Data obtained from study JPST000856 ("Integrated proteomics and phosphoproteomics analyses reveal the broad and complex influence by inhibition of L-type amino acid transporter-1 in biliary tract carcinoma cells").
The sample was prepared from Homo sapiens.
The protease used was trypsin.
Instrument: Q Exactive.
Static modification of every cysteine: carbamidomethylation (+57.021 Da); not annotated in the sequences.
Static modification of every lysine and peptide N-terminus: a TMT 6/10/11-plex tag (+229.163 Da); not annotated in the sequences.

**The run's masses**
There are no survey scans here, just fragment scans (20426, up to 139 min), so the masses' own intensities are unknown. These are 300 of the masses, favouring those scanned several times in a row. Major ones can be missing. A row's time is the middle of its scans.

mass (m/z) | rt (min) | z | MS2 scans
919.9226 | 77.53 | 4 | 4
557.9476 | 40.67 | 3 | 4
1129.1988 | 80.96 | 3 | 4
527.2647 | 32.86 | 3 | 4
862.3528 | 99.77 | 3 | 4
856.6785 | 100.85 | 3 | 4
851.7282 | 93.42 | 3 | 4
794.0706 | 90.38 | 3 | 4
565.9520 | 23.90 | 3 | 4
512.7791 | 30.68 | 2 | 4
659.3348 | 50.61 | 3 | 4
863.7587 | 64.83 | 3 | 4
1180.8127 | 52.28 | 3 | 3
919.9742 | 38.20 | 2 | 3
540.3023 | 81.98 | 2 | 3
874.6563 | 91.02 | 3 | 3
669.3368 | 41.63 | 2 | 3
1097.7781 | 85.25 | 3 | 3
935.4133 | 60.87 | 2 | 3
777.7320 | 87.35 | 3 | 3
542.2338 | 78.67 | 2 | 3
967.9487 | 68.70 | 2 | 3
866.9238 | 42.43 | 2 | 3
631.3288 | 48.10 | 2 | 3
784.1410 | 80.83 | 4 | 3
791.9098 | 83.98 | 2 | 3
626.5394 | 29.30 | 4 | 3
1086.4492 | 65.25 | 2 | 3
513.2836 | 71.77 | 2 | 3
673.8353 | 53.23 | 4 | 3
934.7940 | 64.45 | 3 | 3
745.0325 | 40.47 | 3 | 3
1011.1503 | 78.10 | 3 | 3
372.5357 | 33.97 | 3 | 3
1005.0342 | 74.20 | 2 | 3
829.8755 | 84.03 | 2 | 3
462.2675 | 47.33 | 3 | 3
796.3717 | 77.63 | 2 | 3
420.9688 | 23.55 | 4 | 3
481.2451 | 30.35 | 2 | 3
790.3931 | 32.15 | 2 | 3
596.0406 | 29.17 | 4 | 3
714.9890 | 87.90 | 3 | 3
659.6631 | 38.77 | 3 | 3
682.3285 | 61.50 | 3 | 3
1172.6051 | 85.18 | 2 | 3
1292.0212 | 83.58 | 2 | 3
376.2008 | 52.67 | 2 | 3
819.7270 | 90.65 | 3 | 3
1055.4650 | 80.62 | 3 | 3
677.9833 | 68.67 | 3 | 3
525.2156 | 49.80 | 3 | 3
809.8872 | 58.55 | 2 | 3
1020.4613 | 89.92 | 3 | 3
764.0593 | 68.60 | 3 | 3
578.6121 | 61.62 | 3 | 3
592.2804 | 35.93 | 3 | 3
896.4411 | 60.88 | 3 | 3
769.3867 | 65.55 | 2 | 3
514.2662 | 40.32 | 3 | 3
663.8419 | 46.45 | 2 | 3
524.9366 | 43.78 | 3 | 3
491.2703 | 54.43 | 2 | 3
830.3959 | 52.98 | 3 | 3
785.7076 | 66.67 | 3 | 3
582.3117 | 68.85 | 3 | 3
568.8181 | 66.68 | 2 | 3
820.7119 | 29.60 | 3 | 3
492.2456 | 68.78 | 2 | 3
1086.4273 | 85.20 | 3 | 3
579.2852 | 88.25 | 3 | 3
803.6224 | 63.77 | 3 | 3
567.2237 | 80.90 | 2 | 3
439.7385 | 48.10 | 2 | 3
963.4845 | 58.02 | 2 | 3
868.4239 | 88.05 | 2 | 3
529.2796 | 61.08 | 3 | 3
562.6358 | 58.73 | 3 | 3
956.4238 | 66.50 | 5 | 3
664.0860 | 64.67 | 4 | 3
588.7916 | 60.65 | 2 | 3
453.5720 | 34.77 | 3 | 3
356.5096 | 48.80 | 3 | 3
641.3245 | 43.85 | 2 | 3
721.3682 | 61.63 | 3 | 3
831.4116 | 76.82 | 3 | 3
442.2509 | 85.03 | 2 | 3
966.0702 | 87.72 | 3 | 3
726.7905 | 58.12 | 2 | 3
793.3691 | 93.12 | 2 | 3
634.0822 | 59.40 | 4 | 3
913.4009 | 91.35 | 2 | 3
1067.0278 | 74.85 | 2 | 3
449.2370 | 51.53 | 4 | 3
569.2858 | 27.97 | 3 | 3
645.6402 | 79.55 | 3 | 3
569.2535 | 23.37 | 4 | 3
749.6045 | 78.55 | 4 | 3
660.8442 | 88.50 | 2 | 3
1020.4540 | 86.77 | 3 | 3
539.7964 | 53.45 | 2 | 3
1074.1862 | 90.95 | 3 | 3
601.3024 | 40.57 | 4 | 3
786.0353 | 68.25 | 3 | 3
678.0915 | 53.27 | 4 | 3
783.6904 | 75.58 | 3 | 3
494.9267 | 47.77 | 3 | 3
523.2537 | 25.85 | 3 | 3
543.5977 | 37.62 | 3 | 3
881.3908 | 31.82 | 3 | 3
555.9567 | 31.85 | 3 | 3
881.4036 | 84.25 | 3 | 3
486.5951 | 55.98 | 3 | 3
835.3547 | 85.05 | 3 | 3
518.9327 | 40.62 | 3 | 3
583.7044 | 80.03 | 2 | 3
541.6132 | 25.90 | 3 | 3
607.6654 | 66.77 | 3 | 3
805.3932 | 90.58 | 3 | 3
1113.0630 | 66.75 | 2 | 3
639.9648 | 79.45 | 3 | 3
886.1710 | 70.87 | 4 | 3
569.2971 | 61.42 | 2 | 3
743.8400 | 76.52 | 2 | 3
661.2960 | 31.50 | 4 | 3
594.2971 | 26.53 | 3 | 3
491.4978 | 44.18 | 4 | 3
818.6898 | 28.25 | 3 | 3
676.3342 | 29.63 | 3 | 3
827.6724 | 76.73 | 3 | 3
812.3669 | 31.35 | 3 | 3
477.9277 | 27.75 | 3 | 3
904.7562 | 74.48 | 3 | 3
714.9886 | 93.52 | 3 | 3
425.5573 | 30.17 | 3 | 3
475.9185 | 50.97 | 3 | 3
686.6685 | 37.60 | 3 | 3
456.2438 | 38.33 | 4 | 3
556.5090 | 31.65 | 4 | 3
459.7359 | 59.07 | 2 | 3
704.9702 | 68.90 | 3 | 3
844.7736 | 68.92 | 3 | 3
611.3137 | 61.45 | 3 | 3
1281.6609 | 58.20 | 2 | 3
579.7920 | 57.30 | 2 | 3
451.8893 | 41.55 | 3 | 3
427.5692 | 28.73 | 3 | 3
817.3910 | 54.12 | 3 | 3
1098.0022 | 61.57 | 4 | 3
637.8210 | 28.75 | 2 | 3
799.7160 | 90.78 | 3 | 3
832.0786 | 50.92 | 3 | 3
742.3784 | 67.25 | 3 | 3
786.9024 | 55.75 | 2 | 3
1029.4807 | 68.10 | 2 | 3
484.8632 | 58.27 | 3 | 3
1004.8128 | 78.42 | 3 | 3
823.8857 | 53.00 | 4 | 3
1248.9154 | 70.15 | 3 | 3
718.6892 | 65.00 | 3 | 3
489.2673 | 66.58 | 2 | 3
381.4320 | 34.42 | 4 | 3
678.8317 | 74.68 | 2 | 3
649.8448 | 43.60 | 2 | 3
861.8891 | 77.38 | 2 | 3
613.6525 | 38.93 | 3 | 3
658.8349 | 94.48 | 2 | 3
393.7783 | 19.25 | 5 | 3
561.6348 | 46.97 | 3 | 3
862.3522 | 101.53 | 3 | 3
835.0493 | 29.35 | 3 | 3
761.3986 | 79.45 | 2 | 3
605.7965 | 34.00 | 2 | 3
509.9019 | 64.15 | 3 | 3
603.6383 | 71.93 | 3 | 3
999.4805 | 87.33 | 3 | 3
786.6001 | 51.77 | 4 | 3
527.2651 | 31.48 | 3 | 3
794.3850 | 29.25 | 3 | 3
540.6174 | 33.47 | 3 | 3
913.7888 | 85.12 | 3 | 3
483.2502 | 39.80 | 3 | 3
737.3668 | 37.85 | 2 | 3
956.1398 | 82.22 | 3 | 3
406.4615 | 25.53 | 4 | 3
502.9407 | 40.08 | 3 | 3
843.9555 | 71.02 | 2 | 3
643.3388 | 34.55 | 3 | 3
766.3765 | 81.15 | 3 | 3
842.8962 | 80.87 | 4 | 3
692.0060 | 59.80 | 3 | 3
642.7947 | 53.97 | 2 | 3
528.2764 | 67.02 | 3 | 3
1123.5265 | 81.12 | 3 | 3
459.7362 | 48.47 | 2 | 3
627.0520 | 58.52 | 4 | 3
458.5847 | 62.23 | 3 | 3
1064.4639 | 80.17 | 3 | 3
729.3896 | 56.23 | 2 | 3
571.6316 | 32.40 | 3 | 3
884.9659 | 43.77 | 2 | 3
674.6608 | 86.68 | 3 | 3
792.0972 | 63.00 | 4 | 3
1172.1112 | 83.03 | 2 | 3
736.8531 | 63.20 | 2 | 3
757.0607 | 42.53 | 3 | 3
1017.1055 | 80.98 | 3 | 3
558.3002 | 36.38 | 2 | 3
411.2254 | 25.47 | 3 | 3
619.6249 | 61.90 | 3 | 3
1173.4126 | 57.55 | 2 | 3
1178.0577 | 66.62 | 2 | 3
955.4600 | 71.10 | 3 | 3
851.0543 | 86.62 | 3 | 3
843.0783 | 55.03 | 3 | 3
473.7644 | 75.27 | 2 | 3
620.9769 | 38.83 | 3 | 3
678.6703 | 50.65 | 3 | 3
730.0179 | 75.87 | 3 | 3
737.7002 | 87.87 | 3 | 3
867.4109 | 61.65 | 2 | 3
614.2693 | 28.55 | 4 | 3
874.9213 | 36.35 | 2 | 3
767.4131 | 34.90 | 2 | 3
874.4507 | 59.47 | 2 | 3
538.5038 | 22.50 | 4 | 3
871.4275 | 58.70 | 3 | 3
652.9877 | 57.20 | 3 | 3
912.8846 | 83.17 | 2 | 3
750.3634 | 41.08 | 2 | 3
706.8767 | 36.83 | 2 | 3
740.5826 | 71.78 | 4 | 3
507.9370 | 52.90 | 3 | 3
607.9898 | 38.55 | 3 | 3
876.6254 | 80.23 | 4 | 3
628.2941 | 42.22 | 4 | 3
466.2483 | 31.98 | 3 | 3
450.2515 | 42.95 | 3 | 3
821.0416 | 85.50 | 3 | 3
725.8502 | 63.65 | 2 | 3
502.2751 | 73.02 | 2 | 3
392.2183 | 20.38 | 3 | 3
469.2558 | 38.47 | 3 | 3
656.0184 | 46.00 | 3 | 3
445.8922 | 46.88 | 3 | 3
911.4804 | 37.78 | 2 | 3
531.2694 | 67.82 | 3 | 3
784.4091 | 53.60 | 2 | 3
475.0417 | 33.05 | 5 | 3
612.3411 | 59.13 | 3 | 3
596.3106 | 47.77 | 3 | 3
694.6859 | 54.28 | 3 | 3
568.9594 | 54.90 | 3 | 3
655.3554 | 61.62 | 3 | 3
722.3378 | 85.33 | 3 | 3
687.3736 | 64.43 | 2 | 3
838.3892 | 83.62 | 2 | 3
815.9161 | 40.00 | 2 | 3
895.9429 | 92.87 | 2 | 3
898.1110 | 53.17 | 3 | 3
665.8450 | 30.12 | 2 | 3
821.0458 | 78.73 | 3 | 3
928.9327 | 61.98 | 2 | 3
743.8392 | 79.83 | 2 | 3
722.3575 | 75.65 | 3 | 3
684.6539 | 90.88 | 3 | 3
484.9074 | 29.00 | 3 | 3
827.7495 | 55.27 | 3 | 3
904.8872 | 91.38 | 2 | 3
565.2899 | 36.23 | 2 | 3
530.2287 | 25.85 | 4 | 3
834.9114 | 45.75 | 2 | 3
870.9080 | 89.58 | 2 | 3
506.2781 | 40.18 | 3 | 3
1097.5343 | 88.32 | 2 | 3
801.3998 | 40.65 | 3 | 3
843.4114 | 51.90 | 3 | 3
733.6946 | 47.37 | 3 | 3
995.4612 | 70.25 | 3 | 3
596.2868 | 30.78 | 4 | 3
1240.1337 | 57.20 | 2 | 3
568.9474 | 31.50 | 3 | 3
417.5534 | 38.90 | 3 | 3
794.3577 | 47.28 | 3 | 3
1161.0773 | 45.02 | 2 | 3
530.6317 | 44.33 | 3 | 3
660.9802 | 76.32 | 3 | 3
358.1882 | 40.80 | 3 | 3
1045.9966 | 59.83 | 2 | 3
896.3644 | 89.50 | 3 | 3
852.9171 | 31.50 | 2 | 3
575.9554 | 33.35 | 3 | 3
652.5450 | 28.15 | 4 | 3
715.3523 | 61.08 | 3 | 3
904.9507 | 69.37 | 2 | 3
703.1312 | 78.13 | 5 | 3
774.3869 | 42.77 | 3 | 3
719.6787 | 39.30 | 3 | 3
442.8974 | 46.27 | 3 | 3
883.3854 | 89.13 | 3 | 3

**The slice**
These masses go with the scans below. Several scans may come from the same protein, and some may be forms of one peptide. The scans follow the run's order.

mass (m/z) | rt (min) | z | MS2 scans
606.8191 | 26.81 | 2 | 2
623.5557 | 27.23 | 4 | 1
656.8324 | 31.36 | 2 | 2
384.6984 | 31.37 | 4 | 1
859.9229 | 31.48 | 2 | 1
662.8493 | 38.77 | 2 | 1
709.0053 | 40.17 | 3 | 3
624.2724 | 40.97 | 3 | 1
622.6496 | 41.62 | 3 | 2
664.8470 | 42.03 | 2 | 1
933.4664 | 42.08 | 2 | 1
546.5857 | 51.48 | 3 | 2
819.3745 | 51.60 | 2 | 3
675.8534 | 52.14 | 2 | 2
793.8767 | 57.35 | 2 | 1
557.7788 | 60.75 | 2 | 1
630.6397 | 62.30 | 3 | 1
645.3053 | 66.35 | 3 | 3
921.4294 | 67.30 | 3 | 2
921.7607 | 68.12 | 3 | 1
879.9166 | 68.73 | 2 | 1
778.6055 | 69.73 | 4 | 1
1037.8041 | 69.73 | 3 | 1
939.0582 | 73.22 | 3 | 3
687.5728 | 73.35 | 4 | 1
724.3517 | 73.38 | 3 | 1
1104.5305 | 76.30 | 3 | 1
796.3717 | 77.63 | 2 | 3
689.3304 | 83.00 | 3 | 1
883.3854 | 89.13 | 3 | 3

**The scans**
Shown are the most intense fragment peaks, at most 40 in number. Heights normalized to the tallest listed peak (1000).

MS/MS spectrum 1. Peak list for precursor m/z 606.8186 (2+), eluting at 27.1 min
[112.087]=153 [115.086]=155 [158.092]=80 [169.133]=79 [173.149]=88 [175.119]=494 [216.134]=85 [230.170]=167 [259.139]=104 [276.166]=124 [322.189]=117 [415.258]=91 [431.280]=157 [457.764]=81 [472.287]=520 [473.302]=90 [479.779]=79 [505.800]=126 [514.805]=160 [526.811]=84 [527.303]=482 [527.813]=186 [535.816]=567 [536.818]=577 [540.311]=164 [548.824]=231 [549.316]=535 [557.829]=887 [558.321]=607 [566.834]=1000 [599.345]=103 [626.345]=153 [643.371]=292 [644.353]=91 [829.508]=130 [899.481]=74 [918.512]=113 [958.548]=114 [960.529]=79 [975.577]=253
Sequence: SRTS[+79.9663]PVTR (prob. 0.90)
From: Serine/arginine repetitive matrix protein 2 (SRRM2, Q9UQ35)
Fragment matches: 175.119: y1, 276.166: y2, 472.287: y4, 473.302: b2, 158.092: y1-NH3, 259.139: y2-NH3, 643.371: b4-H3PO4, 322.189: b4-H3PO4++, 557.829: precursor-H3PO4++, 112.087: Imm-R-NH3, 230.170: whole tag

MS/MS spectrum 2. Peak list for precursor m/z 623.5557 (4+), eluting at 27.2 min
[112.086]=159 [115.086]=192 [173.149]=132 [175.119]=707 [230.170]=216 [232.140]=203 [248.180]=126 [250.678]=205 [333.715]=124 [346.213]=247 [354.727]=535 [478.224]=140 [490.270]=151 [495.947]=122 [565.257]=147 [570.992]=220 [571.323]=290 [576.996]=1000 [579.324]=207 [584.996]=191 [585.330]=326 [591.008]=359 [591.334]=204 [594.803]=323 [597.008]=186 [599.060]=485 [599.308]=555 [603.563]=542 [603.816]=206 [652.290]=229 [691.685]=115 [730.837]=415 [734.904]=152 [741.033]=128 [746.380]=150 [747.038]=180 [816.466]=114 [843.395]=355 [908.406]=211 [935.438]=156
Sequence: RRPS[+79.9663]PQPSPRDQQSSSSER (prob. 0.90)
From: Serine/arginine repetitive matrix protein 2 (SRRM2, Q9UQ35)
Fragment matches: 175.119: y1, 478.224: y4, 565.257: y5, 652.290: y6, 908.406: y8, 730.837: y13++, 843.395: y15++, 354.727: b4-H3PO4++, 599.308: b8-H2O++, 599.060: precursor-H3PO4++++, 112.086: Imm-R-NH3, 230.170: whole tag

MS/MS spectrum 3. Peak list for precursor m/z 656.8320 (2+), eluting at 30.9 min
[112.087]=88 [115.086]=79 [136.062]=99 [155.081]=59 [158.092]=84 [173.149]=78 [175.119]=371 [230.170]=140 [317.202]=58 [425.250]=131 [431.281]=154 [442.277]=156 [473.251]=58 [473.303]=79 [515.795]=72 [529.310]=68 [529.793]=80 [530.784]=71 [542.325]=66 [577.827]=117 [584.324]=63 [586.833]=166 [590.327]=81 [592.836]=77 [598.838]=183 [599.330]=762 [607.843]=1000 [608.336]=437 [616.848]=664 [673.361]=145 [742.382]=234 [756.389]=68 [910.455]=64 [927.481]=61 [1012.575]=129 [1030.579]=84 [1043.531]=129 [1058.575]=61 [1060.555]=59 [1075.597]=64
Sequence: SRS[+79.9663]GSSPGLR (prob. 0.95)
From: Serine/arginine repetitive matrix protein 2 (SRRM2, Q9UQ35)
Fragment matches: 175.119: y1, 442.277: y4, 529.310: y5, 673.361: y7, 317.202: b1, 473.303: b2, 158.092: y1-NH3, 425.250: y4-NH3, 742.382: y8-H3PO4, 542.325: b3-H3PO4, 927.481: b8-H3PO4, 607.843: precursor-H3PO4++, 112.087: Imm-R-NH3, 230.170: whole tag

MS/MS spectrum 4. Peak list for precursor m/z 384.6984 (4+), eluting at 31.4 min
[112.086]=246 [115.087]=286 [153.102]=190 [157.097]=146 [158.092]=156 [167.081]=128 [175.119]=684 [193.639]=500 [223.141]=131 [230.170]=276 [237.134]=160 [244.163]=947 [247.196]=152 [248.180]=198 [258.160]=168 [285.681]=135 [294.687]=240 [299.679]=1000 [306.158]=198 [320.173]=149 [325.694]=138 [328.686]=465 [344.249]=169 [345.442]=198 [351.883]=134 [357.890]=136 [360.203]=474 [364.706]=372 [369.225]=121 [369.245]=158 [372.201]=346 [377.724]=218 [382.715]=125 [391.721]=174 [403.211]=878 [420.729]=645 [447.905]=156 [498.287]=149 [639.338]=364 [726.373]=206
Sequence: RET[+79.9663]PSPRPMR (prob. 0.99)
From: Serine/arginine repetitive matrix protein 2 (SRRM2, Q9UQ35)
Fragment matches: 175.119: y1, 306.158: y2, 403.211: y3, 328.686: y5++, 372.201: y6++, 420.729: y7++, 193.639: b1++, 258.160: b2++, 158.092: y1-NH3, 639.338: y5-NH3, 320.173: y5-NH3++, 726.373: y6-NH3, 498.287: b2-NH3, 299.679: b3-H3PO4++, 391.721: b5-H3PO4++, 360.203: precursor-H3PO4++++, 112.086: Imm-R-NH3, 230.170: whole tag

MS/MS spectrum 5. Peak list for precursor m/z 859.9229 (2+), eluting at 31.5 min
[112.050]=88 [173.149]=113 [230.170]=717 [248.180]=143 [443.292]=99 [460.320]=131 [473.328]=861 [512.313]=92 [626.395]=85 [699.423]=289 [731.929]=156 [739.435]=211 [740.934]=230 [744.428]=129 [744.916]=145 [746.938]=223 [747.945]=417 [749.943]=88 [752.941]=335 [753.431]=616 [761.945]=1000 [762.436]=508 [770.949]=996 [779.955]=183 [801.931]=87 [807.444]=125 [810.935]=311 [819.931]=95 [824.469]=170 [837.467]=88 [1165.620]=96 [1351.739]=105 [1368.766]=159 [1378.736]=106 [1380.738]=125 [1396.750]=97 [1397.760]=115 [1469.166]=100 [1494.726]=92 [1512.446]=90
Sequence: RGS[+79.9663]RS[+79.9663]SPEPK (prob. 0.40); or RGS[+79.9663]RSS[+79.9663]PEPK (prob. 0.35); or RGSRS[+79.9663]S[+79.9663]PEPK (prob. 0.15)
The peaks do not settle the modification site.
From: Serine/arginine repetitive matrix protein 2 (SRRM2, Q9UQ35)
Fragment matches (best match): 473.328: y2, 699.423: y4, 443.292: b2, 512.313: b3-H3PO4, 810.935: precursor-H3PO4++, 230.170: whole tag

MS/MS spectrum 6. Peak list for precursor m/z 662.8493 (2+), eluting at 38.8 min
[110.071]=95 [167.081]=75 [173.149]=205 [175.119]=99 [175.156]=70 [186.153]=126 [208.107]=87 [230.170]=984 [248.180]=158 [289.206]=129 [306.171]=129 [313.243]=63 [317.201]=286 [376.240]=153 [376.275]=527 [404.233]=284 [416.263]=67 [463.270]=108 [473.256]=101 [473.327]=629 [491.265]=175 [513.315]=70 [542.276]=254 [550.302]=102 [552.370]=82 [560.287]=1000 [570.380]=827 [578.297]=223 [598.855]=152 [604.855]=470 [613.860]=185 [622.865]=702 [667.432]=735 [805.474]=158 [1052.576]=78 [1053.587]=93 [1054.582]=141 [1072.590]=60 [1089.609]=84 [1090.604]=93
Sequence: SSSS[+79.9663]PPPK (prob. 0.98)
From: Serine/arginine repetitive matrix protein 2 (SRRM2, Q9UQ35)
Fragment matches: 376.275: y1, 473.327: y2, 570.380: y3, 667.432: y4, 317.201: b1, 404.233: b2, 491.265: b3, 552.370: y3-H2O, 473.256: b3-H2O, 560.287: b4-H3PO4, 289.206: a1, 376.240: a2, 463.270: a3, 613.860: precursor-H3PO4++, 230.170: whole tag

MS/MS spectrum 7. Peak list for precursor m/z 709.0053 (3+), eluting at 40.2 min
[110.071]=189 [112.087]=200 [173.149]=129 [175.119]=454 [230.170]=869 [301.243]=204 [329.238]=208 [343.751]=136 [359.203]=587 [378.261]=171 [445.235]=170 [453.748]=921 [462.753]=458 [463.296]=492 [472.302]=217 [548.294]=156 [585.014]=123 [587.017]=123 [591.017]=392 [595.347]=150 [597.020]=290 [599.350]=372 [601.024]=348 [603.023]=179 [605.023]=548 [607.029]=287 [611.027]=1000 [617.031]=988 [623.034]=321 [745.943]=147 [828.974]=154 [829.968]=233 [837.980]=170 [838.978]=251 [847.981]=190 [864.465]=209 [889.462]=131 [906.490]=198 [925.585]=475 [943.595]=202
Sequence: VKS[+79.9663]ST[+79.9663]PPRQS[+79.9663]PSR (prob. 0.40); or VKS[+79.9663]S[+79.9663]TPPRQS[+79.9663]PSR (prob. 0.15); or VKSS[+79.9663]T[+79.9663]PPRQS[+79.9663]PSR (prob. 0.10)
The peaks do not settle the modification site.
From: Serine/arginine repetitive matrix protein 2 (SRRM2, Q9UQ35), if the peptide is right
Fragment matches (best match): 175.119: y1, 359.203: y3, 329.238: b1, 343.751: b2++, 906.490: y8-H3PO4, 453.748: y8-H3PO4++, 378.261: b3-H3PO4++, 301.243: a1, 112.087: Imm-R-NH3, 230.170: whole tag

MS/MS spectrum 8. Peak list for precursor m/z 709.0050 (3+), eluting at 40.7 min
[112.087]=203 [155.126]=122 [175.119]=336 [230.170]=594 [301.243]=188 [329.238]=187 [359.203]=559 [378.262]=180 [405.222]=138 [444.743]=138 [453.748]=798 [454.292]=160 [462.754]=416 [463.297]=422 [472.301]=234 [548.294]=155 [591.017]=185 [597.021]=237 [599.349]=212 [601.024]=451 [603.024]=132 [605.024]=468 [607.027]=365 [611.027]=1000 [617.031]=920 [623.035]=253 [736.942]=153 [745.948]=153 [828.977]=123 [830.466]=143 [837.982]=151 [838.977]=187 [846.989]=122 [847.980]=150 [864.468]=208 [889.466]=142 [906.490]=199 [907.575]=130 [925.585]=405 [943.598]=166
Sequence: VKS[+79.9663]ST[+79.9663]PPRQS[+79.9663]PSR (prob. 0.45); or VKS[+79.9663]S[+79.9663]TPPRQS[+79.9663]PSR (prob. 0.15); or VKSS[+79.9663]T[+79.9663]PPRQS[+79.9663]PSR (prob. 0.10)
The peaks do not settle the modification site.
From: Serine/arginine repetitive matrix protein 2 (SRRM2, Q9UQ35), if the peptide is right
Fragment matches (best match): 175.119: y1, 359.203: y3, 329.238: b1, 405.222: y7-H3PO4++, 906.490: y8-H3PO4, 453.748: y8-H3PO4++, 378.262: b3-H3PO4++, 301.243: a1, 112.087: Imm-R-NH3, 230.170: whole tag

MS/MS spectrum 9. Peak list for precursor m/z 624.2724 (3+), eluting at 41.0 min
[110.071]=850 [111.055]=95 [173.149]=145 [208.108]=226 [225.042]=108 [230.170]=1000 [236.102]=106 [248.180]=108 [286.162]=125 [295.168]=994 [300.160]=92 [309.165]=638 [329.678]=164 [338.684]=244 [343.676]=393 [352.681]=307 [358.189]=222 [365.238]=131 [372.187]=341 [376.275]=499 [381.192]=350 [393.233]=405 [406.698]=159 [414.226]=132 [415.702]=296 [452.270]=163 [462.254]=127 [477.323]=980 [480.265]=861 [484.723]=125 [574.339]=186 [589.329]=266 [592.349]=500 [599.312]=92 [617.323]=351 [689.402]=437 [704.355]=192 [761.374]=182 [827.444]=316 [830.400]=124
Sequence: YSHSGS[+79.9663]SS[+79.9663]PDTK (prob. 0.70); or YSHSGS[+79.9663]S[+79.9663]SPDTK (prob. 0.15); or YSHSGSS[+79.9663]S[+79.9663]PDTK (prob. 0.10)
The peaks do not settle the modification site.
From: Serine/arginine repetitive matrix protein 2 (SRRM2, Q9UQ35)
Fragment matches (best match): 376.275: y1, 477.323: y2, 592.349: y3, 689.402: y4, 393.233: b1, 480.265: b2, 617.323: b3, 309.165: b3++, 704.355: b4, 352.681: b4++, 761.374: b5, 381.192: b5++, 574.339: y3-H2O, 462.254: b2-H2O, 599.312: b3-H2O, 300.160: b3-H2O++, 343.676: b4-H2O++, 372.187: b5-H2O++, 830.400: b6-H3PO4, 415.702: b6-H3PO4++, 365.238: a1, 452.270: a2, 589.329: a3, 110.071: Imm-H, 230.170: whole tag

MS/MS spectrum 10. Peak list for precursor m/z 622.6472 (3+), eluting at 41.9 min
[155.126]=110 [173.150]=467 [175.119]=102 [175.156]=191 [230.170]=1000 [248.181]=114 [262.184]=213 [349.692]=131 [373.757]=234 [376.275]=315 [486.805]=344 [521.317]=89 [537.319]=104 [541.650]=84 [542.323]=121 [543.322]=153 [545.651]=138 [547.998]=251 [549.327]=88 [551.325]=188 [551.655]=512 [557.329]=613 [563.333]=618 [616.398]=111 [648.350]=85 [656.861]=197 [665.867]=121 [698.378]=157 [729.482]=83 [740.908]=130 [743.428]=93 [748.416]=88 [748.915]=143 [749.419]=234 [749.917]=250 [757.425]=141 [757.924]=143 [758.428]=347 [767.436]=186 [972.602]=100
Sequence: SSRS[+79.9663]S[+79.9663]PELTRK (prob. 0.35); or SS[+79.9663]RSS[+79.9663]PELTRK (prob. 0.25); or S[+79.9663]SRSS[+79.9663]PELTRK (prob. 0.20)
The peaks do not settle the modification site.
From: Serine/arginine repetitive matrix protein 2 (SRRM2, Q9UQ35)
Fragment matches (best match): 376.275: y1, 373.757: y4++, 972.602: y6, 486.805: y6++, 616.398: y3-NH3, 729.482: y4-NH3, 521.317: y7-H3PO4++, 542.323: b3-H2O, 230.170: whole tag

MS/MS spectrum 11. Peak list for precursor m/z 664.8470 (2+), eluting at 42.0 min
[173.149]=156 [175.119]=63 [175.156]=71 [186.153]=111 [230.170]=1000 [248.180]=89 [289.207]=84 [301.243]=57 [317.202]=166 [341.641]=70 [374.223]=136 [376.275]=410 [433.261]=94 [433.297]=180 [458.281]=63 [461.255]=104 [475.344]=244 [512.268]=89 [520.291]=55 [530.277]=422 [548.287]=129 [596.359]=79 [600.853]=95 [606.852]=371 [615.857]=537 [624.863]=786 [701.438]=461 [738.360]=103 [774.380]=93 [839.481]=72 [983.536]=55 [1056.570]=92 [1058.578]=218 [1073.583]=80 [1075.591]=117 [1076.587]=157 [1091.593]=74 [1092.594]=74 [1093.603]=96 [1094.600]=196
Sequence: SGSS[+79.9663]PEVK (prob. 0.99)
From: Serine/arginine repetitive matrix protein 2 (SRRM2, Q9UQ35)
Fragment matches: 376.275: y1, 475.344: y2, 701.438: y4, 317.202: b1, 374.223: b2, 461.255: b3, 530.277: b4-H3PO4, 289.207: a1, 433.261: a3, 615.857: precursor-H3PO4++, 230.170: whole tag

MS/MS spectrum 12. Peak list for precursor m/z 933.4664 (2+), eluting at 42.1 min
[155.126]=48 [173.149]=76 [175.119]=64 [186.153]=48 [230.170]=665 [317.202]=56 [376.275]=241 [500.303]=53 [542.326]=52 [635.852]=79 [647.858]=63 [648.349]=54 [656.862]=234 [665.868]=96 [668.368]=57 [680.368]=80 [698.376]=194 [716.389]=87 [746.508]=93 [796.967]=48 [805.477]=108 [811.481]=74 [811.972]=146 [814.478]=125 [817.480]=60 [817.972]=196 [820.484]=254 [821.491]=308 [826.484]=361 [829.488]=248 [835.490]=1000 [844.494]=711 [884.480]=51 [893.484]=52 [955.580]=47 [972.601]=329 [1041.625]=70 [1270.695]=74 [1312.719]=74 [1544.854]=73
Sequence: SSRS[+79.9663]S[+79.9663]PELTRK (prob. 0.45); or SS[+79.9663]RSS[+79.9663]PELTRK (prob. 0.40)
The peaks do not settle the modification site.
From: Serine/arginine repetitive matrix protein 2 (SRRM2, Q9UQ35), if the peptide is right
Fragment matches (best match): 376.275: y1, 746.508: y4, 972.601: y6, 317.202: b1, 955.580: y6-NH3, 1041.625: y7-H3PO4, 542.326: b3-H2O, 884.480: precursor-H3PO4++, 230.170: whole tag

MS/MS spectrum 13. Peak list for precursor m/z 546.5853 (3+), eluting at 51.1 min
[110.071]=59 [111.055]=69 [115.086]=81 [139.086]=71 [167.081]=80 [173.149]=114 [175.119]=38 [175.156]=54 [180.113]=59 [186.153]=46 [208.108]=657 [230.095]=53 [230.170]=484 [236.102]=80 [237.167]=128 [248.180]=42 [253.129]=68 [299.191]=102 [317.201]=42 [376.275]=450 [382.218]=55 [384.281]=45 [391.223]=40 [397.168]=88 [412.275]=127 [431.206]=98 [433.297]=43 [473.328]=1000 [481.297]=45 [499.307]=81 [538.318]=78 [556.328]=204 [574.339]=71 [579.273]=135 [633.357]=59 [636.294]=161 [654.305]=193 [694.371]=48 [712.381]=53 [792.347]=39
Sequence: S[+79.9663]LSGSS[+79.9663]PCPK (prob. 0.90); or S[+79.9663]LSGS[+79.9663]SPCPK (prob. 0.05)
The peaks do not settle the modification site.
From: Serine/arginine repetitive matrix protein 2 (SRRM2, Q9UQ35)
Fragment matches (best match): 376.275: y1, 473.328: y2, 237.167: y2++, 633.357: y3, 397.168: b1, 654.305: b4, 412.275: b2-H3PO4, 499.307: b3-H3PO4, 579.273: b3-H2O, 556.328: b4-H3PO4, 636.294: b4-H2O, 230.170: whole tag

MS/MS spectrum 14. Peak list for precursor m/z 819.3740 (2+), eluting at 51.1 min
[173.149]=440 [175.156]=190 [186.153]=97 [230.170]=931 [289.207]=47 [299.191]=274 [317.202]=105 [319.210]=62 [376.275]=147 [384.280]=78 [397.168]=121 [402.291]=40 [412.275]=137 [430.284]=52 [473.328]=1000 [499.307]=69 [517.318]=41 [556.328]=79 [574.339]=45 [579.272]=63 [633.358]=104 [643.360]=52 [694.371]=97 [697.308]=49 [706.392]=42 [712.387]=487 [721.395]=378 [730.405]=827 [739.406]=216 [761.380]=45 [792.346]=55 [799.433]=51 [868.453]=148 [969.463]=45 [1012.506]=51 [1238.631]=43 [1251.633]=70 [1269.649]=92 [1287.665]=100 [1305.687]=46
Same neutral mass as scan 13, at another charge and at about the same time. A modification may sit on another residue here, which would move the fragments between the two sites. Shared peaks include scan 13's y1, y2 and y3.
Sequence: SLSGS[+79.9663]S[+79.9663]PCPK (prob. 0.90); or S[+79.9663]LSGSS[+79.9663]PCPK (prob. 0.10)
The peaks do not settle the modification site.
From: Serine/arginine repetitive matrix protein 2 (SRRM2, Q9UQ35)
Fragment matches (best match): 376.275: y1, 473.328: y2, 633.358: y3, 730.405: y4, 317.202: b1, 430.284: b2, 517.318: b3, 574.339: b4, 799.433: y5-H3PO4, 412.275: b2-H2O, 499.307: b3-H2O, 556.328: b4-H2O, 643.360: b5-H3PO4, 289.207: a1, 402.291: a2, 230.170: whole tag

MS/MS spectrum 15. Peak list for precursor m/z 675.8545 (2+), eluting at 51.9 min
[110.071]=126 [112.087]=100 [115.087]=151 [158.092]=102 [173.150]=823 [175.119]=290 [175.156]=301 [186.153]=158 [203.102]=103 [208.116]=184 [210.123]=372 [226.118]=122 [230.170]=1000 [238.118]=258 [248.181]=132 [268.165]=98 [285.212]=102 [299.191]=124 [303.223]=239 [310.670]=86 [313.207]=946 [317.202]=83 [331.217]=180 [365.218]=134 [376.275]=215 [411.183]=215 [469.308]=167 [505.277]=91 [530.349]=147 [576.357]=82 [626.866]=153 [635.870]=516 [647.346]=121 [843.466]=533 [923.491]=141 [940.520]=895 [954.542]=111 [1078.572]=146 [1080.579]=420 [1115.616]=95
Sequence: T[+79.9663]PPVALNSSR (prob. 0.90)
From: Serine/arginine repetitive matrix protein 2 (SRRM2, Q9UQ35)
Fragment matches: 175.119: y1, 647.346: y6, 843.466: y8, 940.520: y9, 411.183: b1, 158.092: y1-NH3, 923.491: y9-NH3, 626.866: precursor-H3PO4++, 268.165: int. PVA, 365.218: int. PPVA, 112.087: Imm-R-NH3, 230.170: whole tag

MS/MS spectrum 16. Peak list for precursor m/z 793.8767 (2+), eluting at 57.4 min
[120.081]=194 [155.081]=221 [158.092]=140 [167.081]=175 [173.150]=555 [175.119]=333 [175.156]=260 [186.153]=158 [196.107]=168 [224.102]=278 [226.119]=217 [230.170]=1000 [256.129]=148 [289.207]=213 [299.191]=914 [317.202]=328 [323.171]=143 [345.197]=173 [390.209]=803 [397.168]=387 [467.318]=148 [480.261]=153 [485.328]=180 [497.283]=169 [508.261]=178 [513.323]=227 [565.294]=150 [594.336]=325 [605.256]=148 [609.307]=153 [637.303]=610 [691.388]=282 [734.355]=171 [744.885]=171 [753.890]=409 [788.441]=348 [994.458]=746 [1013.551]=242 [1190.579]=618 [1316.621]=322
Sequence: S[+79.9663]PVPSAFSDQSR (prob. 0.90)
From: Serine/arginine repetitive matrix protein 2 (SRRM2, Q9UQ35)
Fragment matches: 175.119: y1, 390.209: y3, 994.458: y9, 1190.579: y11, 397.168: b1, 158.092: y1-NH3, 565.294: a3, 744.885: precursor-H3PO4++, 256.129: int. PSA, 605.256: int. PSAFSD, 120.081: Imm-F, 230.170: whole tag

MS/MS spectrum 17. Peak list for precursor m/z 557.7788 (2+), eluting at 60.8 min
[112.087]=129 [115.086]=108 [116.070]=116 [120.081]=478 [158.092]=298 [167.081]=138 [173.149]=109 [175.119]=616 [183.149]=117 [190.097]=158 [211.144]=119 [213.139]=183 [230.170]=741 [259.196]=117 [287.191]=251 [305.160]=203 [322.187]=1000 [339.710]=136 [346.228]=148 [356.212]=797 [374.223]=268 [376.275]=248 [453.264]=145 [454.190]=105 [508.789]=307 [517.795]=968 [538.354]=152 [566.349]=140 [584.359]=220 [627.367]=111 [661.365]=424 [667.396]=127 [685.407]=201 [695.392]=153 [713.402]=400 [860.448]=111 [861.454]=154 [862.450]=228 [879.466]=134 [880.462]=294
Sequence: GS[+79.9663]PLEFR (prob. 0.99)
From: Serine/arginine repetitive matrix protein 2 (SRRM2, Q9UQ35)
Fragment matches: 175.119: y1, 322.187: y2, 661.365: y5, 287.191: b1, 454.190: b2, 158.092: y1-NH3, 305.160: y2-NH3, 356.212: b2-H3PO4, 453.264: b3-H3PO4, 566.349: b4-H3PO4, 695.392: b5-H3PO4, 259.196: a1, 508.789: precursor-H3PO4++, 183.149: int. PL-CO, 211.144: int. PL, 112.087: Imm-R-NH3, 120.081: Imm-F, 230.170: whole tag

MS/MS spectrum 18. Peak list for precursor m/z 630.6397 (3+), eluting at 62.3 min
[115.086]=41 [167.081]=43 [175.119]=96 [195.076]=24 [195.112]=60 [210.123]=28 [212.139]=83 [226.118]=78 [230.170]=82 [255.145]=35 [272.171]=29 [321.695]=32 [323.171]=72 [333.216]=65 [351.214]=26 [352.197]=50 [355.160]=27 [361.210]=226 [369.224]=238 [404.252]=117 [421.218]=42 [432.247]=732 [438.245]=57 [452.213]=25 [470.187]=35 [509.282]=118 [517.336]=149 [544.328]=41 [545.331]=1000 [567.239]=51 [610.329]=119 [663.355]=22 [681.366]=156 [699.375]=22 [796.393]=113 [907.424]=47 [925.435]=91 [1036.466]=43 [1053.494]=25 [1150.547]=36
Sequence: MALPPQEDATAS[+79.9663]PPR (prob. 0.95)
From: Serine/arginine repetitive matrix protein 2 (SRRM2, Q9UQ35)
Fragment matches: 175.119: y1, 272.171: y2, 369.224: y3, 361.210: b1, 432.247: b2, 545.331: b3, 255.145: y2-NH3, 351.214: y3-H2O, 352.197: y3-NH3, 438.245: y4-H3PO4, 509.282: y5-H3PO4, 610.329: y6-H3PO4, 681.366: y7-H3PO4, 796.393: y8-H3PO4, 925.435: y9-H3PO4, 1053.494: y10-H3PO4, 567.239: y10-H2O++, 1150.547: y11-H3PO4, 333.216: a1, 404.252: a2, 517.336: a3, 195.112: int. PP, 226.118: int. PQ, 323.171: int. PPQ, 355.160: int. PQE, 452.213: int. PPQE, 470.187: int. PQED, 230.170: whole tag

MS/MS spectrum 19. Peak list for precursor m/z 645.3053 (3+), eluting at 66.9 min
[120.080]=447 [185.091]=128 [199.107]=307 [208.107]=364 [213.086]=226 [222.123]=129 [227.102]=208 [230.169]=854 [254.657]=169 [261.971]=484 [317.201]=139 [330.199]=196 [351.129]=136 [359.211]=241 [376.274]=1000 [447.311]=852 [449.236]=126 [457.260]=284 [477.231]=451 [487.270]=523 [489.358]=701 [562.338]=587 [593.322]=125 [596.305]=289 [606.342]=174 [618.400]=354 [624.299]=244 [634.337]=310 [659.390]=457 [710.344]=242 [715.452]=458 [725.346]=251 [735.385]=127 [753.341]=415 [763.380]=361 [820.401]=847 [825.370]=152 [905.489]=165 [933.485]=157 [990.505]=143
Sequence: SCFESS[+79.9663]PDPELK (prob. 0.80); or SCFES[+79.9663]SPDPELK (prob. 0.20)
The peaks do not settle the modification site.
From: Serine/arginine repetitive matrix protein 2 (SRRM2, Q9UQ35)
Fragment matches (best match): 376.274: y1, 489.358: y2, 618.400: y3, 715.452: y4, 317.201: b1, 477.231: b2, 624.299: b3, 753.341: b4, 449.236: a2, 596.305: a3, 725.346: a4, 120.080: Imm-F, 230.169: whole tag

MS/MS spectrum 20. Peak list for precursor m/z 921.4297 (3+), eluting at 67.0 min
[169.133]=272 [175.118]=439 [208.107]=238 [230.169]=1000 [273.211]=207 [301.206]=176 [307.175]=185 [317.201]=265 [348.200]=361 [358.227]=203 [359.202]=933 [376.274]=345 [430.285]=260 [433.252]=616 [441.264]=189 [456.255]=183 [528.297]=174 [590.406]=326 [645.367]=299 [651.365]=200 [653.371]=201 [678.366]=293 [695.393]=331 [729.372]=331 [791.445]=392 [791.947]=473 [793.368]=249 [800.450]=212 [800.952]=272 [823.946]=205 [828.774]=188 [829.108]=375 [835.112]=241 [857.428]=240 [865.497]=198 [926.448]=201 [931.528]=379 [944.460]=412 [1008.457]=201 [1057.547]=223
Sequence: AGM[+15.9949]SSNQSISS[+79.9663]PVLDAVPRT[+79.9663]PSR (prob. 0.45); or AGM[+15.9949]S[+79.9663]SNQSISSPVLDAVPRT[+79.9663]PSR (prob. 0.15); or AGM[+15.9949]SSNQSIS[+79.9663]SPVLDAVPRT[+79.9663]PSR (prob. 0.10); or AGM[+15.9949]SS[+79.9663]NQSISSPVLDAVPRT[+79.9663]PSR (prob. 0.10)
The peaks do not settle the modification site.
From: Serine/arginine repetitive matrix protein 2 (SRRM2, Q9UQ35)
Fragment matches (best match): 175.118: y1, 359.202: y3, 301.206: b1, 358.227: b2, 793.368: b6, 1008.457: b8, 695.393: y6-H3PO4, 348.200: y6-H3PO4++, 865.497: y8-H3PO4, 433.252: y8-H3PO4++, 645.367: y12-H3PO4++, 441.264: b3-CH4SO, 528.297: b4-CH4SO, 729.372: b6-CH4SO, 857.428: b7-CH4SO, 944.460: b8-CH4SO, 1057.547: b9-CH4SO, 273.211: a1, 230.169: whole tag

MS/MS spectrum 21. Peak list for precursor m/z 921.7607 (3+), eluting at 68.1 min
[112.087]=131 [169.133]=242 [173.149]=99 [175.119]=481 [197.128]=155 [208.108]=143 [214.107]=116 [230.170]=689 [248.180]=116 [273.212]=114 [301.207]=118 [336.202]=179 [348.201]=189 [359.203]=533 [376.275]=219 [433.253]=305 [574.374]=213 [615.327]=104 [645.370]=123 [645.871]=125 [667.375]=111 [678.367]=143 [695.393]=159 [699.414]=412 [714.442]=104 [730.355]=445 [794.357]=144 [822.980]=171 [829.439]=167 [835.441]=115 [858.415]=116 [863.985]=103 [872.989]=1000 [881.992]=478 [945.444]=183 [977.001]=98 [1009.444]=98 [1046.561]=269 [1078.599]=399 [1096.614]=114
Sequence: no reliable match

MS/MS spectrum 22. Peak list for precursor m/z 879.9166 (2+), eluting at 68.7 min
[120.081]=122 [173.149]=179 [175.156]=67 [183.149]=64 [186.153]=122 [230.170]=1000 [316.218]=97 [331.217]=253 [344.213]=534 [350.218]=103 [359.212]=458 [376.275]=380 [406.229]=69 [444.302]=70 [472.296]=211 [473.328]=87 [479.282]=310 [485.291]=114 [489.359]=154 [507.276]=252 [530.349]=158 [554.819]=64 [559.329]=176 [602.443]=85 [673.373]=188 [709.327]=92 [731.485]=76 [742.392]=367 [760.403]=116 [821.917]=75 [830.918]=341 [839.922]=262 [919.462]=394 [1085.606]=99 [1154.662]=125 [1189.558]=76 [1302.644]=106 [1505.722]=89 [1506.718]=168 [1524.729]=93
Sequence: ELSNS[+79.9663]PLRENSFG (prob. 0.99)
From: Serine/arginine repetitive matrix protein 2 (SRRM2, Q9UQ35)
Fragment matches: 709.327: y6, 919.462: y8, 359.212: b1, 472.296: b2, 559.329: b3, 673.373: b4, 1302.644: y12-H3PO4, 742.392: b5-H3PO4, 554.819: b8-H3PO4++, 331.217: a1, 444.302: a2, 120.081: Imm-F, 230.170: whole tag

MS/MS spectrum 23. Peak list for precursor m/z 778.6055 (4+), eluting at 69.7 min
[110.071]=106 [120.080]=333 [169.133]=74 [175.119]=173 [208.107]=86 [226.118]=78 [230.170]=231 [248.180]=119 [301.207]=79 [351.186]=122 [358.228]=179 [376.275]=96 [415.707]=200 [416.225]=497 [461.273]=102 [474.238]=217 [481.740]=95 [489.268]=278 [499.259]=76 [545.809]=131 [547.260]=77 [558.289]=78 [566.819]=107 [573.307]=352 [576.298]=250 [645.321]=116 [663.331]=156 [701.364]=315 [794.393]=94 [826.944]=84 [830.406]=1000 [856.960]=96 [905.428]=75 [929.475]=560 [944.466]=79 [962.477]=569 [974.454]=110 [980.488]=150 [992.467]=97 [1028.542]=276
Sequence: AGMSSNQSIS[+79.9663]S[+79.9663]PVLDAVPRT[+79.9663]PSRER (prob. 0.25); or AGMSSNQSISS[+79.9663]PVLDAVPRT[+79.9663]PS[+79.9663]RER (prob. 0.25); or AGMSSNQSIS[+79.9663]S[+79.9663]PVLDAVPRTPS[+79.9663]RER (prob. 0.20); or AGMSSNQSIS[+79.9663]SPVLDAVPRT[+79.9663]PS[+79.9663]RER (prob. 0.10)
The peaks do not settle the modification site.
From: Serine/arginine repetitive matrix protein 2 (SRRM2, Q9UQ35), if the peptide is right
Fragment matches (best match): 175.119: y1, 558.289: y14+++, 301.207: b1, 358.228: b2, 489.268: b3, 576.298: b4, 663.331: b5, 905.428: b7, 992.467: b8, 645.321: b5-H2O, 974.454: b8-H2O, 461.273: a3, 230.170: whole tag

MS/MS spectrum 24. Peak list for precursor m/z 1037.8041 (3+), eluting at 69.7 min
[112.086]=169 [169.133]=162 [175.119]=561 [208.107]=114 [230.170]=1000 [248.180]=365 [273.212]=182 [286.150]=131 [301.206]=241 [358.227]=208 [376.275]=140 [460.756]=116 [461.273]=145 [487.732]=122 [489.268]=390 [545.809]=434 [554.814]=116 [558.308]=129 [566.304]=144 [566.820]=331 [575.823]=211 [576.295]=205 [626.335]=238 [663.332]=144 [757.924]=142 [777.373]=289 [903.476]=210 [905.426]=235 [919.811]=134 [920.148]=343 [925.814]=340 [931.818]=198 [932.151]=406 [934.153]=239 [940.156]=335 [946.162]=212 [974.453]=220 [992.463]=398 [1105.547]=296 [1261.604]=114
Sequence: AGMSSNQSISS[+79.9663]PVLDAVPRT[+79.9663]PS[+79.9663]RER (prob. 0.35); or AGMSSNQSIS[+79.9663]S[+79.9663]PVLDAVPRTPS[+79.9663]RER (prob. 0.20); or AGMSSNQSIS[+79.9663]S[+79.9663]PVLDAVPRT[+79.9663]PSRER (prob. 0.15); or AGMSSNQSIS[+79.9663]SPVLDAVPRT[+79.9663]PS[+79.9663]RER (prob. 0.15)
The peaks do not settle the modification site.
From: Serine/arginine repetitive matrix protein 2 (SRRM2, Q9UQ35)
Fragment matches (best match): 175.119: y1, 301.206: b1, 358.227: b2, 489.268: b3, 576.295: b4, 663.332: b5, 777.373: b6, 905.426: b7, 992.463: b8, 1105.547: b9, 286.150: y2-H2O, 626.335: y5-H3PO4, 974.453: b8-H2O, 1261.604: b11-H3PO4, 273.212: a1, 461.273: a3, 112.086: Imm-R-NH3, 230.170: whole tag

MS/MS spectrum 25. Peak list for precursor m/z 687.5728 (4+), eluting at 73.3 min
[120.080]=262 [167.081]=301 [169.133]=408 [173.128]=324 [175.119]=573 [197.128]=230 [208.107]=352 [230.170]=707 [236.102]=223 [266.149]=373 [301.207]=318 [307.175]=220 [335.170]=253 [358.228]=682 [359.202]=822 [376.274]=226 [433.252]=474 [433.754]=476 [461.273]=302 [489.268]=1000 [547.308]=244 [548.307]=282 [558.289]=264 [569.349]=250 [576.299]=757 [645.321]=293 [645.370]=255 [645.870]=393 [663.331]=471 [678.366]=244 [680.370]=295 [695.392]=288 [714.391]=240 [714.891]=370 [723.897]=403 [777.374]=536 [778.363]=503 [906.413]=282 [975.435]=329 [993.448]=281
Sequence: AGMSSNQ[+0.9840]SISS[+79.9663]PVLDAVPRT[+79.9663]PSR (prob. 0.50); or AGMSSN[+0.9840]QSISS[+79.9663]PVLDAVPRT[+79.9663]PSR (prob. 0.35)
From: Serine/arginine repetitive matrix protein 2 (SRRM2, Q9UQ35)
Fragment matches (best match): 175.119: y1, 359.202: y3, 301.207: b1, 358.228: b2, 489.268: b3, 576.299: b4, 663.331: b5, 777.374: b6, 906.413: b7, 993.448: b8, 695.392: y6-H3PO4, 433.252: y8-H3PO4++, 547.308: y10-H3PO4++, 645.370: y12-H3PO4++, 558.289: b4-H2O, 645.321: b5-H2O, 975.435: b8-H2O, 461.273: a3, 548.307: a4, 169.133: int. PV-CO, 197.128: int. PV, 230.170: whole tag, 433.754: y8-H3PO4++ M+1, 645.870: y12-H3PO4++ M+1

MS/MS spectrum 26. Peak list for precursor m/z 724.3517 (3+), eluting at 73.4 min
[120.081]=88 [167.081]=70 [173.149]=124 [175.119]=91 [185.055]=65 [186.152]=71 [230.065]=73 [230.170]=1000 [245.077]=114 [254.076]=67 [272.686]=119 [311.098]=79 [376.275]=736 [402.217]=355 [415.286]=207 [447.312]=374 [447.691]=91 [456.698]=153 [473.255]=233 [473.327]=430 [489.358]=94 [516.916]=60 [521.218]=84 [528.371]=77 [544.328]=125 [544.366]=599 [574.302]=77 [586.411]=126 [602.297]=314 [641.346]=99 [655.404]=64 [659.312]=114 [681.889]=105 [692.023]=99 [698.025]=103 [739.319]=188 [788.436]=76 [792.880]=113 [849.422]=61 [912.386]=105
Sequence: SNIDIS[+79.9663]SGLEDEEPK (prob. 0.30); or S[+79.9663]NIDISSGLEDEEPK (prob. 0.20); or SNIDISS[+79.9663]GLEDEEPK (prob. 0.10)
The peaks do not settle the modification site.
From: Membrane-associated phosphatidylinositol transfer protein 3 (PITPNM3, Q9BZ71), if the peptide is right
Fragment matches (best match): 376.275: y1, 473.327: y2, 544.328: b3, 641.346: b4-H2O, 230.170: whole tag

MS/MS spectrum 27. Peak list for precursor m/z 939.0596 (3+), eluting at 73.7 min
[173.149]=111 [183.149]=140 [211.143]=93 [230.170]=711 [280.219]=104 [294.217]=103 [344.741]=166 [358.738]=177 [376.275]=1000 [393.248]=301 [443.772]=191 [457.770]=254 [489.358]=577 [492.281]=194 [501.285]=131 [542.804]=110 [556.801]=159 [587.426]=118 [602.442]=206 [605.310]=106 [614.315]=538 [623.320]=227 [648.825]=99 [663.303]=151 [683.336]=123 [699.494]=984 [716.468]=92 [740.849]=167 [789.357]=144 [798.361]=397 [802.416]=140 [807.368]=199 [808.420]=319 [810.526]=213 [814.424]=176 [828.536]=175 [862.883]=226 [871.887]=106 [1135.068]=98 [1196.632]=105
Sequence: KES[+79.9663]ES[+79.9663]EDS[+79.9663]S[+79.9663]DDEPLIK (prob. 0.98)
From: Protein DEK (DEK, P35659)
Fragment matches: 376.275: y1, 489.358: y2, 602.442: y3, 699.494: y4, 828.536: y5, 587.426: b1, 294.217: b1++, 716.468: b2, 358.738: b2++, 810.526: y5-H2O, 393.248: b3-H3PO4++, 457.770: b4-H3PO4++, 663.303: b7-H3PO4++, 183.149: int. PL-CO, 211.143: int. PL, 230.170: whole tag

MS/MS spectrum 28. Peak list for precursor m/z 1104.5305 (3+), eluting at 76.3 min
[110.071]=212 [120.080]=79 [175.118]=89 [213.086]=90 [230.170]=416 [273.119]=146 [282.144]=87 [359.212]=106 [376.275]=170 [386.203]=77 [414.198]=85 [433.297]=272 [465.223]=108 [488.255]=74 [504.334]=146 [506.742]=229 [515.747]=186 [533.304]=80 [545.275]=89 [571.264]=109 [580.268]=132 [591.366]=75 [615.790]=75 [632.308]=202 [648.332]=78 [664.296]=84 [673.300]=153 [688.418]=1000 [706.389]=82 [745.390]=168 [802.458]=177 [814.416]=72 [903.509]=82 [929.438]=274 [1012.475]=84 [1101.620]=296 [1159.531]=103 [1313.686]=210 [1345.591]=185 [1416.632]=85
Sequence: EEGSLS[+79.9663]DTEADAVSGQLPDPTTNPSAGK (prob. 0.85)
From: Leucine-rich repeat-containing protein 47 (LRRC47, Q8N1G4)
Fragment matches: 376.275: y1, 433.297: y2, 504.334: y3, 591.366: y4, 688.418: y5, 802.458: y6, 903.509: y7, 1313.686: y11, 359.212: b1, 488.255: b2, 545.275: b3, 632.308: b4, 745.390: b5, 814.416: b6-H3PO4, 929.438: b7-H3PO4, 1159.531: b9-H3PO4, 1345.591: b11-H3PO4, 1416.632: b12-H3PO4, 213.086: int. PD, 273.119: int. SGQ, 386.203: int. SGQL, 414.198: int. PTTN, 230.170: whole tag

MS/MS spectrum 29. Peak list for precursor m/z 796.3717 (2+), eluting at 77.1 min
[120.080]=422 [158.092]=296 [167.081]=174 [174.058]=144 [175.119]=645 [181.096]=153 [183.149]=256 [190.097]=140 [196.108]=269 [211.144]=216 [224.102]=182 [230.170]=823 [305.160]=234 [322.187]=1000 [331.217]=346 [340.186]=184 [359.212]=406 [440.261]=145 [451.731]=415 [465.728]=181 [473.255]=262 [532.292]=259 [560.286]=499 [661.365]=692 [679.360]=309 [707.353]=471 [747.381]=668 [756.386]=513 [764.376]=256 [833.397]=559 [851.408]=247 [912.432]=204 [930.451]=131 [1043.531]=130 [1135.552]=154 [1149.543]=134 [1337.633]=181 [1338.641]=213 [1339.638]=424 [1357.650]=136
Compared with scan 17, the neutral mass is about 477.19 Da heavier. The peaks in common include that scan's y1, y2 and y5. Moved by the same mass: scan 17's b1 to 764.376 (b5 here).
Sequence: ENSFGS[+79.9663]PLEFR (prob. 0.99)
From: Serine/arginine repetitive matrix protein 2 (SRRM2, Q9UQ35)
Fragment matches: 175.119: y1, 322.187: y2, 661.365: y5, 359.212: b1, 473.255: b2, 560.286: b3, 707.353: b4, 764.376: b5, 158.092: y1-NH3, 305.160: y2-NH3, 1135.552: y10-H3PO4, 833.397: b6-H3PO4, 930.451: b7-H3PO4, 1043.531: b8-H3PO4, 331.217: a1, 532.292: a3, 679.360: a4, 747.381: precursor-H3PO4++, 183.149: int. PL-CO, 211.144: int. PL, 340.186: int. PLE, 120.080: Imm-F, 230.170: whole tag

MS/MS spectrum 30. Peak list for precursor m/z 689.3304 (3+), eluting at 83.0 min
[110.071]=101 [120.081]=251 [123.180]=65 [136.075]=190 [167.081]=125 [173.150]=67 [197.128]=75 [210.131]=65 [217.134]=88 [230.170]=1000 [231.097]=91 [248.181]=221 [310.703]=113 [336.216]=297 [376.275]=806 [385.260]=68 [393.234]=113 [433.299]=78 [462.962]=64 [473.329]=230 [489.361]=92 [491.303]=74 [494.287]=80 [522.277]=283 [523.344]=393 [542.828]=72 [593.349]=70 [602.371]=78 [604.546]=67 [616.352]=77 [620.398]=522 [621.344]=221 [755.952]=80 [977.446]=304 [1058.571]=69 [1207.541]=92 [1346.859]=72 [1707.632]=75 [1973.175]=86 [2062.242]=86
Sequence: YEMY[+79.9663]RRS[+79.9663]AFPK (prob. 0.45)
From: Transcription initiation factor TFIID subunit 11 (TAF11, Q15544), if the peptide is right
Fragment matches: 376.275: y1, 473.329: y2, 620.398: y3, 310.703: y3++, 393.234: b1, 522.277: b2, 494.287: a2, 120.081: Imm-F, 136.075: Imm-Y, 230.170: whole tag

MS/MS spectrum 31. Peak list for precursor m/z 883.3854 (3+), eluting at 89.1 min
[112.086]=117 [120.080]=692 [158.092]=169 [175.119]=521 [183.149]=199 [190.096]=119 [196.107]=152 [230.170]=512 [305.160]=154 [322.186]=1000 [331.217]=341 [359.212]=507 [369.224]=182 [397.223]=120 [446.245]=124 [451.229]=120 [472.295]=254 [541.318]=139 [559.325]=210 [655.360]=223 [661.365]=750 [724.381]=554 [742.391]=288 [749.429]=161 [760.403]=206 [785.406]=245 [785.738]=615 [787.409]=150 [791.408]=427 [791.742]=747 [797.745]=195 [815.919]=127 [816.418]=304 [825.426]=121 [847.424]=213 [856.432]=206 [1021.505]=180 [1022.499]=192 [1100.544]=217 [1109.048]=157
Sequence: ELSNS[+79.9663]PLRENS[+79.9663]FGS[+79.9663]PLEFR (prob. 0.30); or ELS[+79.9663]NS[+79.9663]PLRENSFGS[+79.9663]PLEFR (prob. 0.15)
The peaks do not settle the modification site.
From: Serine/arginine repetitive matrix protein 2 (SRRM2, Q9UQ35), if the peptide is right
Fragment matches (best match): 175.119: y1, 322.186: y2, 451.229: y3, 661.365: y5, 359.212: b1, 472.295: b2, 559.325: b3, 158.092: y1-NH3, 305.160: y2-NH3, 787.409: y7-H3PO4, 541.318: b3-H2O, 655.360: b4-H2O, 742.391: b5-H3PO4, 331.217: a1, 112.086: Imm-R-NH3, 120.080: Imm-F, 230.170: whole tag

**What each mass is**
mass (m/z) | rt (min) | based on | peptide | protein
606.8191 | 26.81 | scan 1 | SRTS[+79.9663]PVTR | SRRM2
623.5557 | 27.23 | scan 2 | RRPS[+79.9663]PQPSPRDQQSSSSER | SRRM2
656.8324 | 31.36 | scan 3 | SRS[+79.9663]GSSPGLR | SRRM2
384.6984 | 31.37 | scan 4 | RET[+79.9663]PSPRPMR | SRRM2
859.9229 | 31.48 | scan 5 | RGS[+79.9663]RS[+79.9663]SPEPK (site uncertain) | SRRM2
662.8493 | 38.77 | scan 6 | SSSS[+79.9663]PPPK | SRRM2
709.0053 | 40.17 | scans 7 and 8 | VKS[+79.9663]ST[+79.9663]PPRQS[+79.9663]PSR (only a guess) | SRRM2, if the peptide is right
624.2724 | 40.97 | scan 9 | YSHSGS[+79.9663]SS[+79.9663]PDTK (site uncertain) | SRRM2
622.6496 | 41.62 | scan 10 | SSRS[+79.9663]S[+79.9663]PELTRK (site uncertain) | SRRM2
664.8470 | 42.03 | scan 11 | SGSS[+79.9663]PEVK | SRRM2
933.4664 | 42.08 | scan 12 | SSRS[+79.9663]S[+79.9663]PELTRK (only a guess) | SRRM2, if the peptide is right
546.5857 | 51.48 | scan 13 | S[+79.9663]LSGSS[+79.9663]PCPK (site uncertain) | SRRM2
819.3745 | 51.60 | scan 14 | SLSGS[+79.9663]S[+79.9663]PCPK (site uncertain) | SRRM2
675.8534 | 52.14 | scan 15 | T[+79.9663]PPVALNSSR | SRRM2
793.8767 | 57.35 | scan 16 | S[+79.9663]PVPSAFSDQSR | SRRM2
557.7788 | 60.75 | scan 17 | GS[+79.9663]PLEFR | SRRM2
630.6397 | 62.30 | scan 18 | MALPPQEDATAS[+79.9663]PPR | SRRM2
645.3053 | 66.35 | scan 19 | SCFESS[+79.9663]PDPELK (site uncertain) | SRRM2
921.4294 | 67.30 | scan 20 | AGM[+15.9949]SSNQSISS[+79.9663]PVLDAVPRT[+79.9663]PSR (site uncertain) | SRRM2
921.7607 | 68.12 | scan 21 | unknown | -
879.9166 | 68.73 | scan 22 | ELSNS[+79.9663]PLRENSFG | SRRM2
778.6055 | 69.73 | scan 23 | AGMSSNQSIS[+79.9663]S[+79.9663]PVLDAVPRT[+79.9663]PSRER (only a guess) | SRRM2, if the peptide is right
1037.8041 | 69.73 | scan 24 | AGMSSNQSISS[+79.9663]PVLDAVPRT[+79.9663]PS[+79.9663]RER (site uncertain) | SRRM2
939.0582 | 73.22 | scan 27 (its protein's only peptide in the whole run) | KES[+79.9663]ES[+79.9663]EDS[+79.9663]S[+79.9663]DDEPLIK | DEK (rests on one peptide)
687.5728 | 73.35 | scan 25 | AGMSSNQ[+0.9840]SISS[+79.9663]PVLDAVPRT[+79.9663]PSR (uncertain) | SRRM2
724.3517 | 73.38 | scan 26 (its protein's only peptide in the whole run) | SNIDIS[+79.9663]SGLEDEEPK (only a guess) | PITPNM3, if the peptide is right (rests on one peptide)
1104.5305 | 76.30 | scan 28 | EEGSLS[+79.9663]DTEADAVSGQLPDPTTNPSAGK | LRRC47
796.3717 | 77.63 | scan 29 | ENSFGS[+79.9663]PLEFR | SRRM2
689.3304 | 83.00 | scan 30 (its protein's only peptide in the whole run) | YEMY[+79.9663]RRS[+79.9663]AFPK (only a guess) | TAF11, if the peptide is right (rests on one peptide)
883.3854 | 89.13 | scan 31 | ELSNS[+79.9663]PLRENS[+79.9663]FGS[+79.9663]PLEFR (only a guess) | SRRM2, if the peptide is right

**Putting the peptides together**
- Scans 1, 2, 3, 4, 5, 6, 9, 10, 11, 13, 14, 15, 16, 17, 18, 19, 20, 22, 24, 25 and 29: 19 peptides of Serine/arginine repetitive matrix protein 2 (SRRM2, Q9UQ35). These scans cover residues 778-787, 817-824, 871-882, 967-978, 1168-1182, 1316-1334, 1394-1418, 1439-1448, 1598-1605, 1670-1679, 1690-1700, 1984-1991, 2104-2113, 2449-2460, 2699-2717 and 2736-2745 of its 2752 residues. Scans 7, 8, 12, 23 and 31 may belong here too.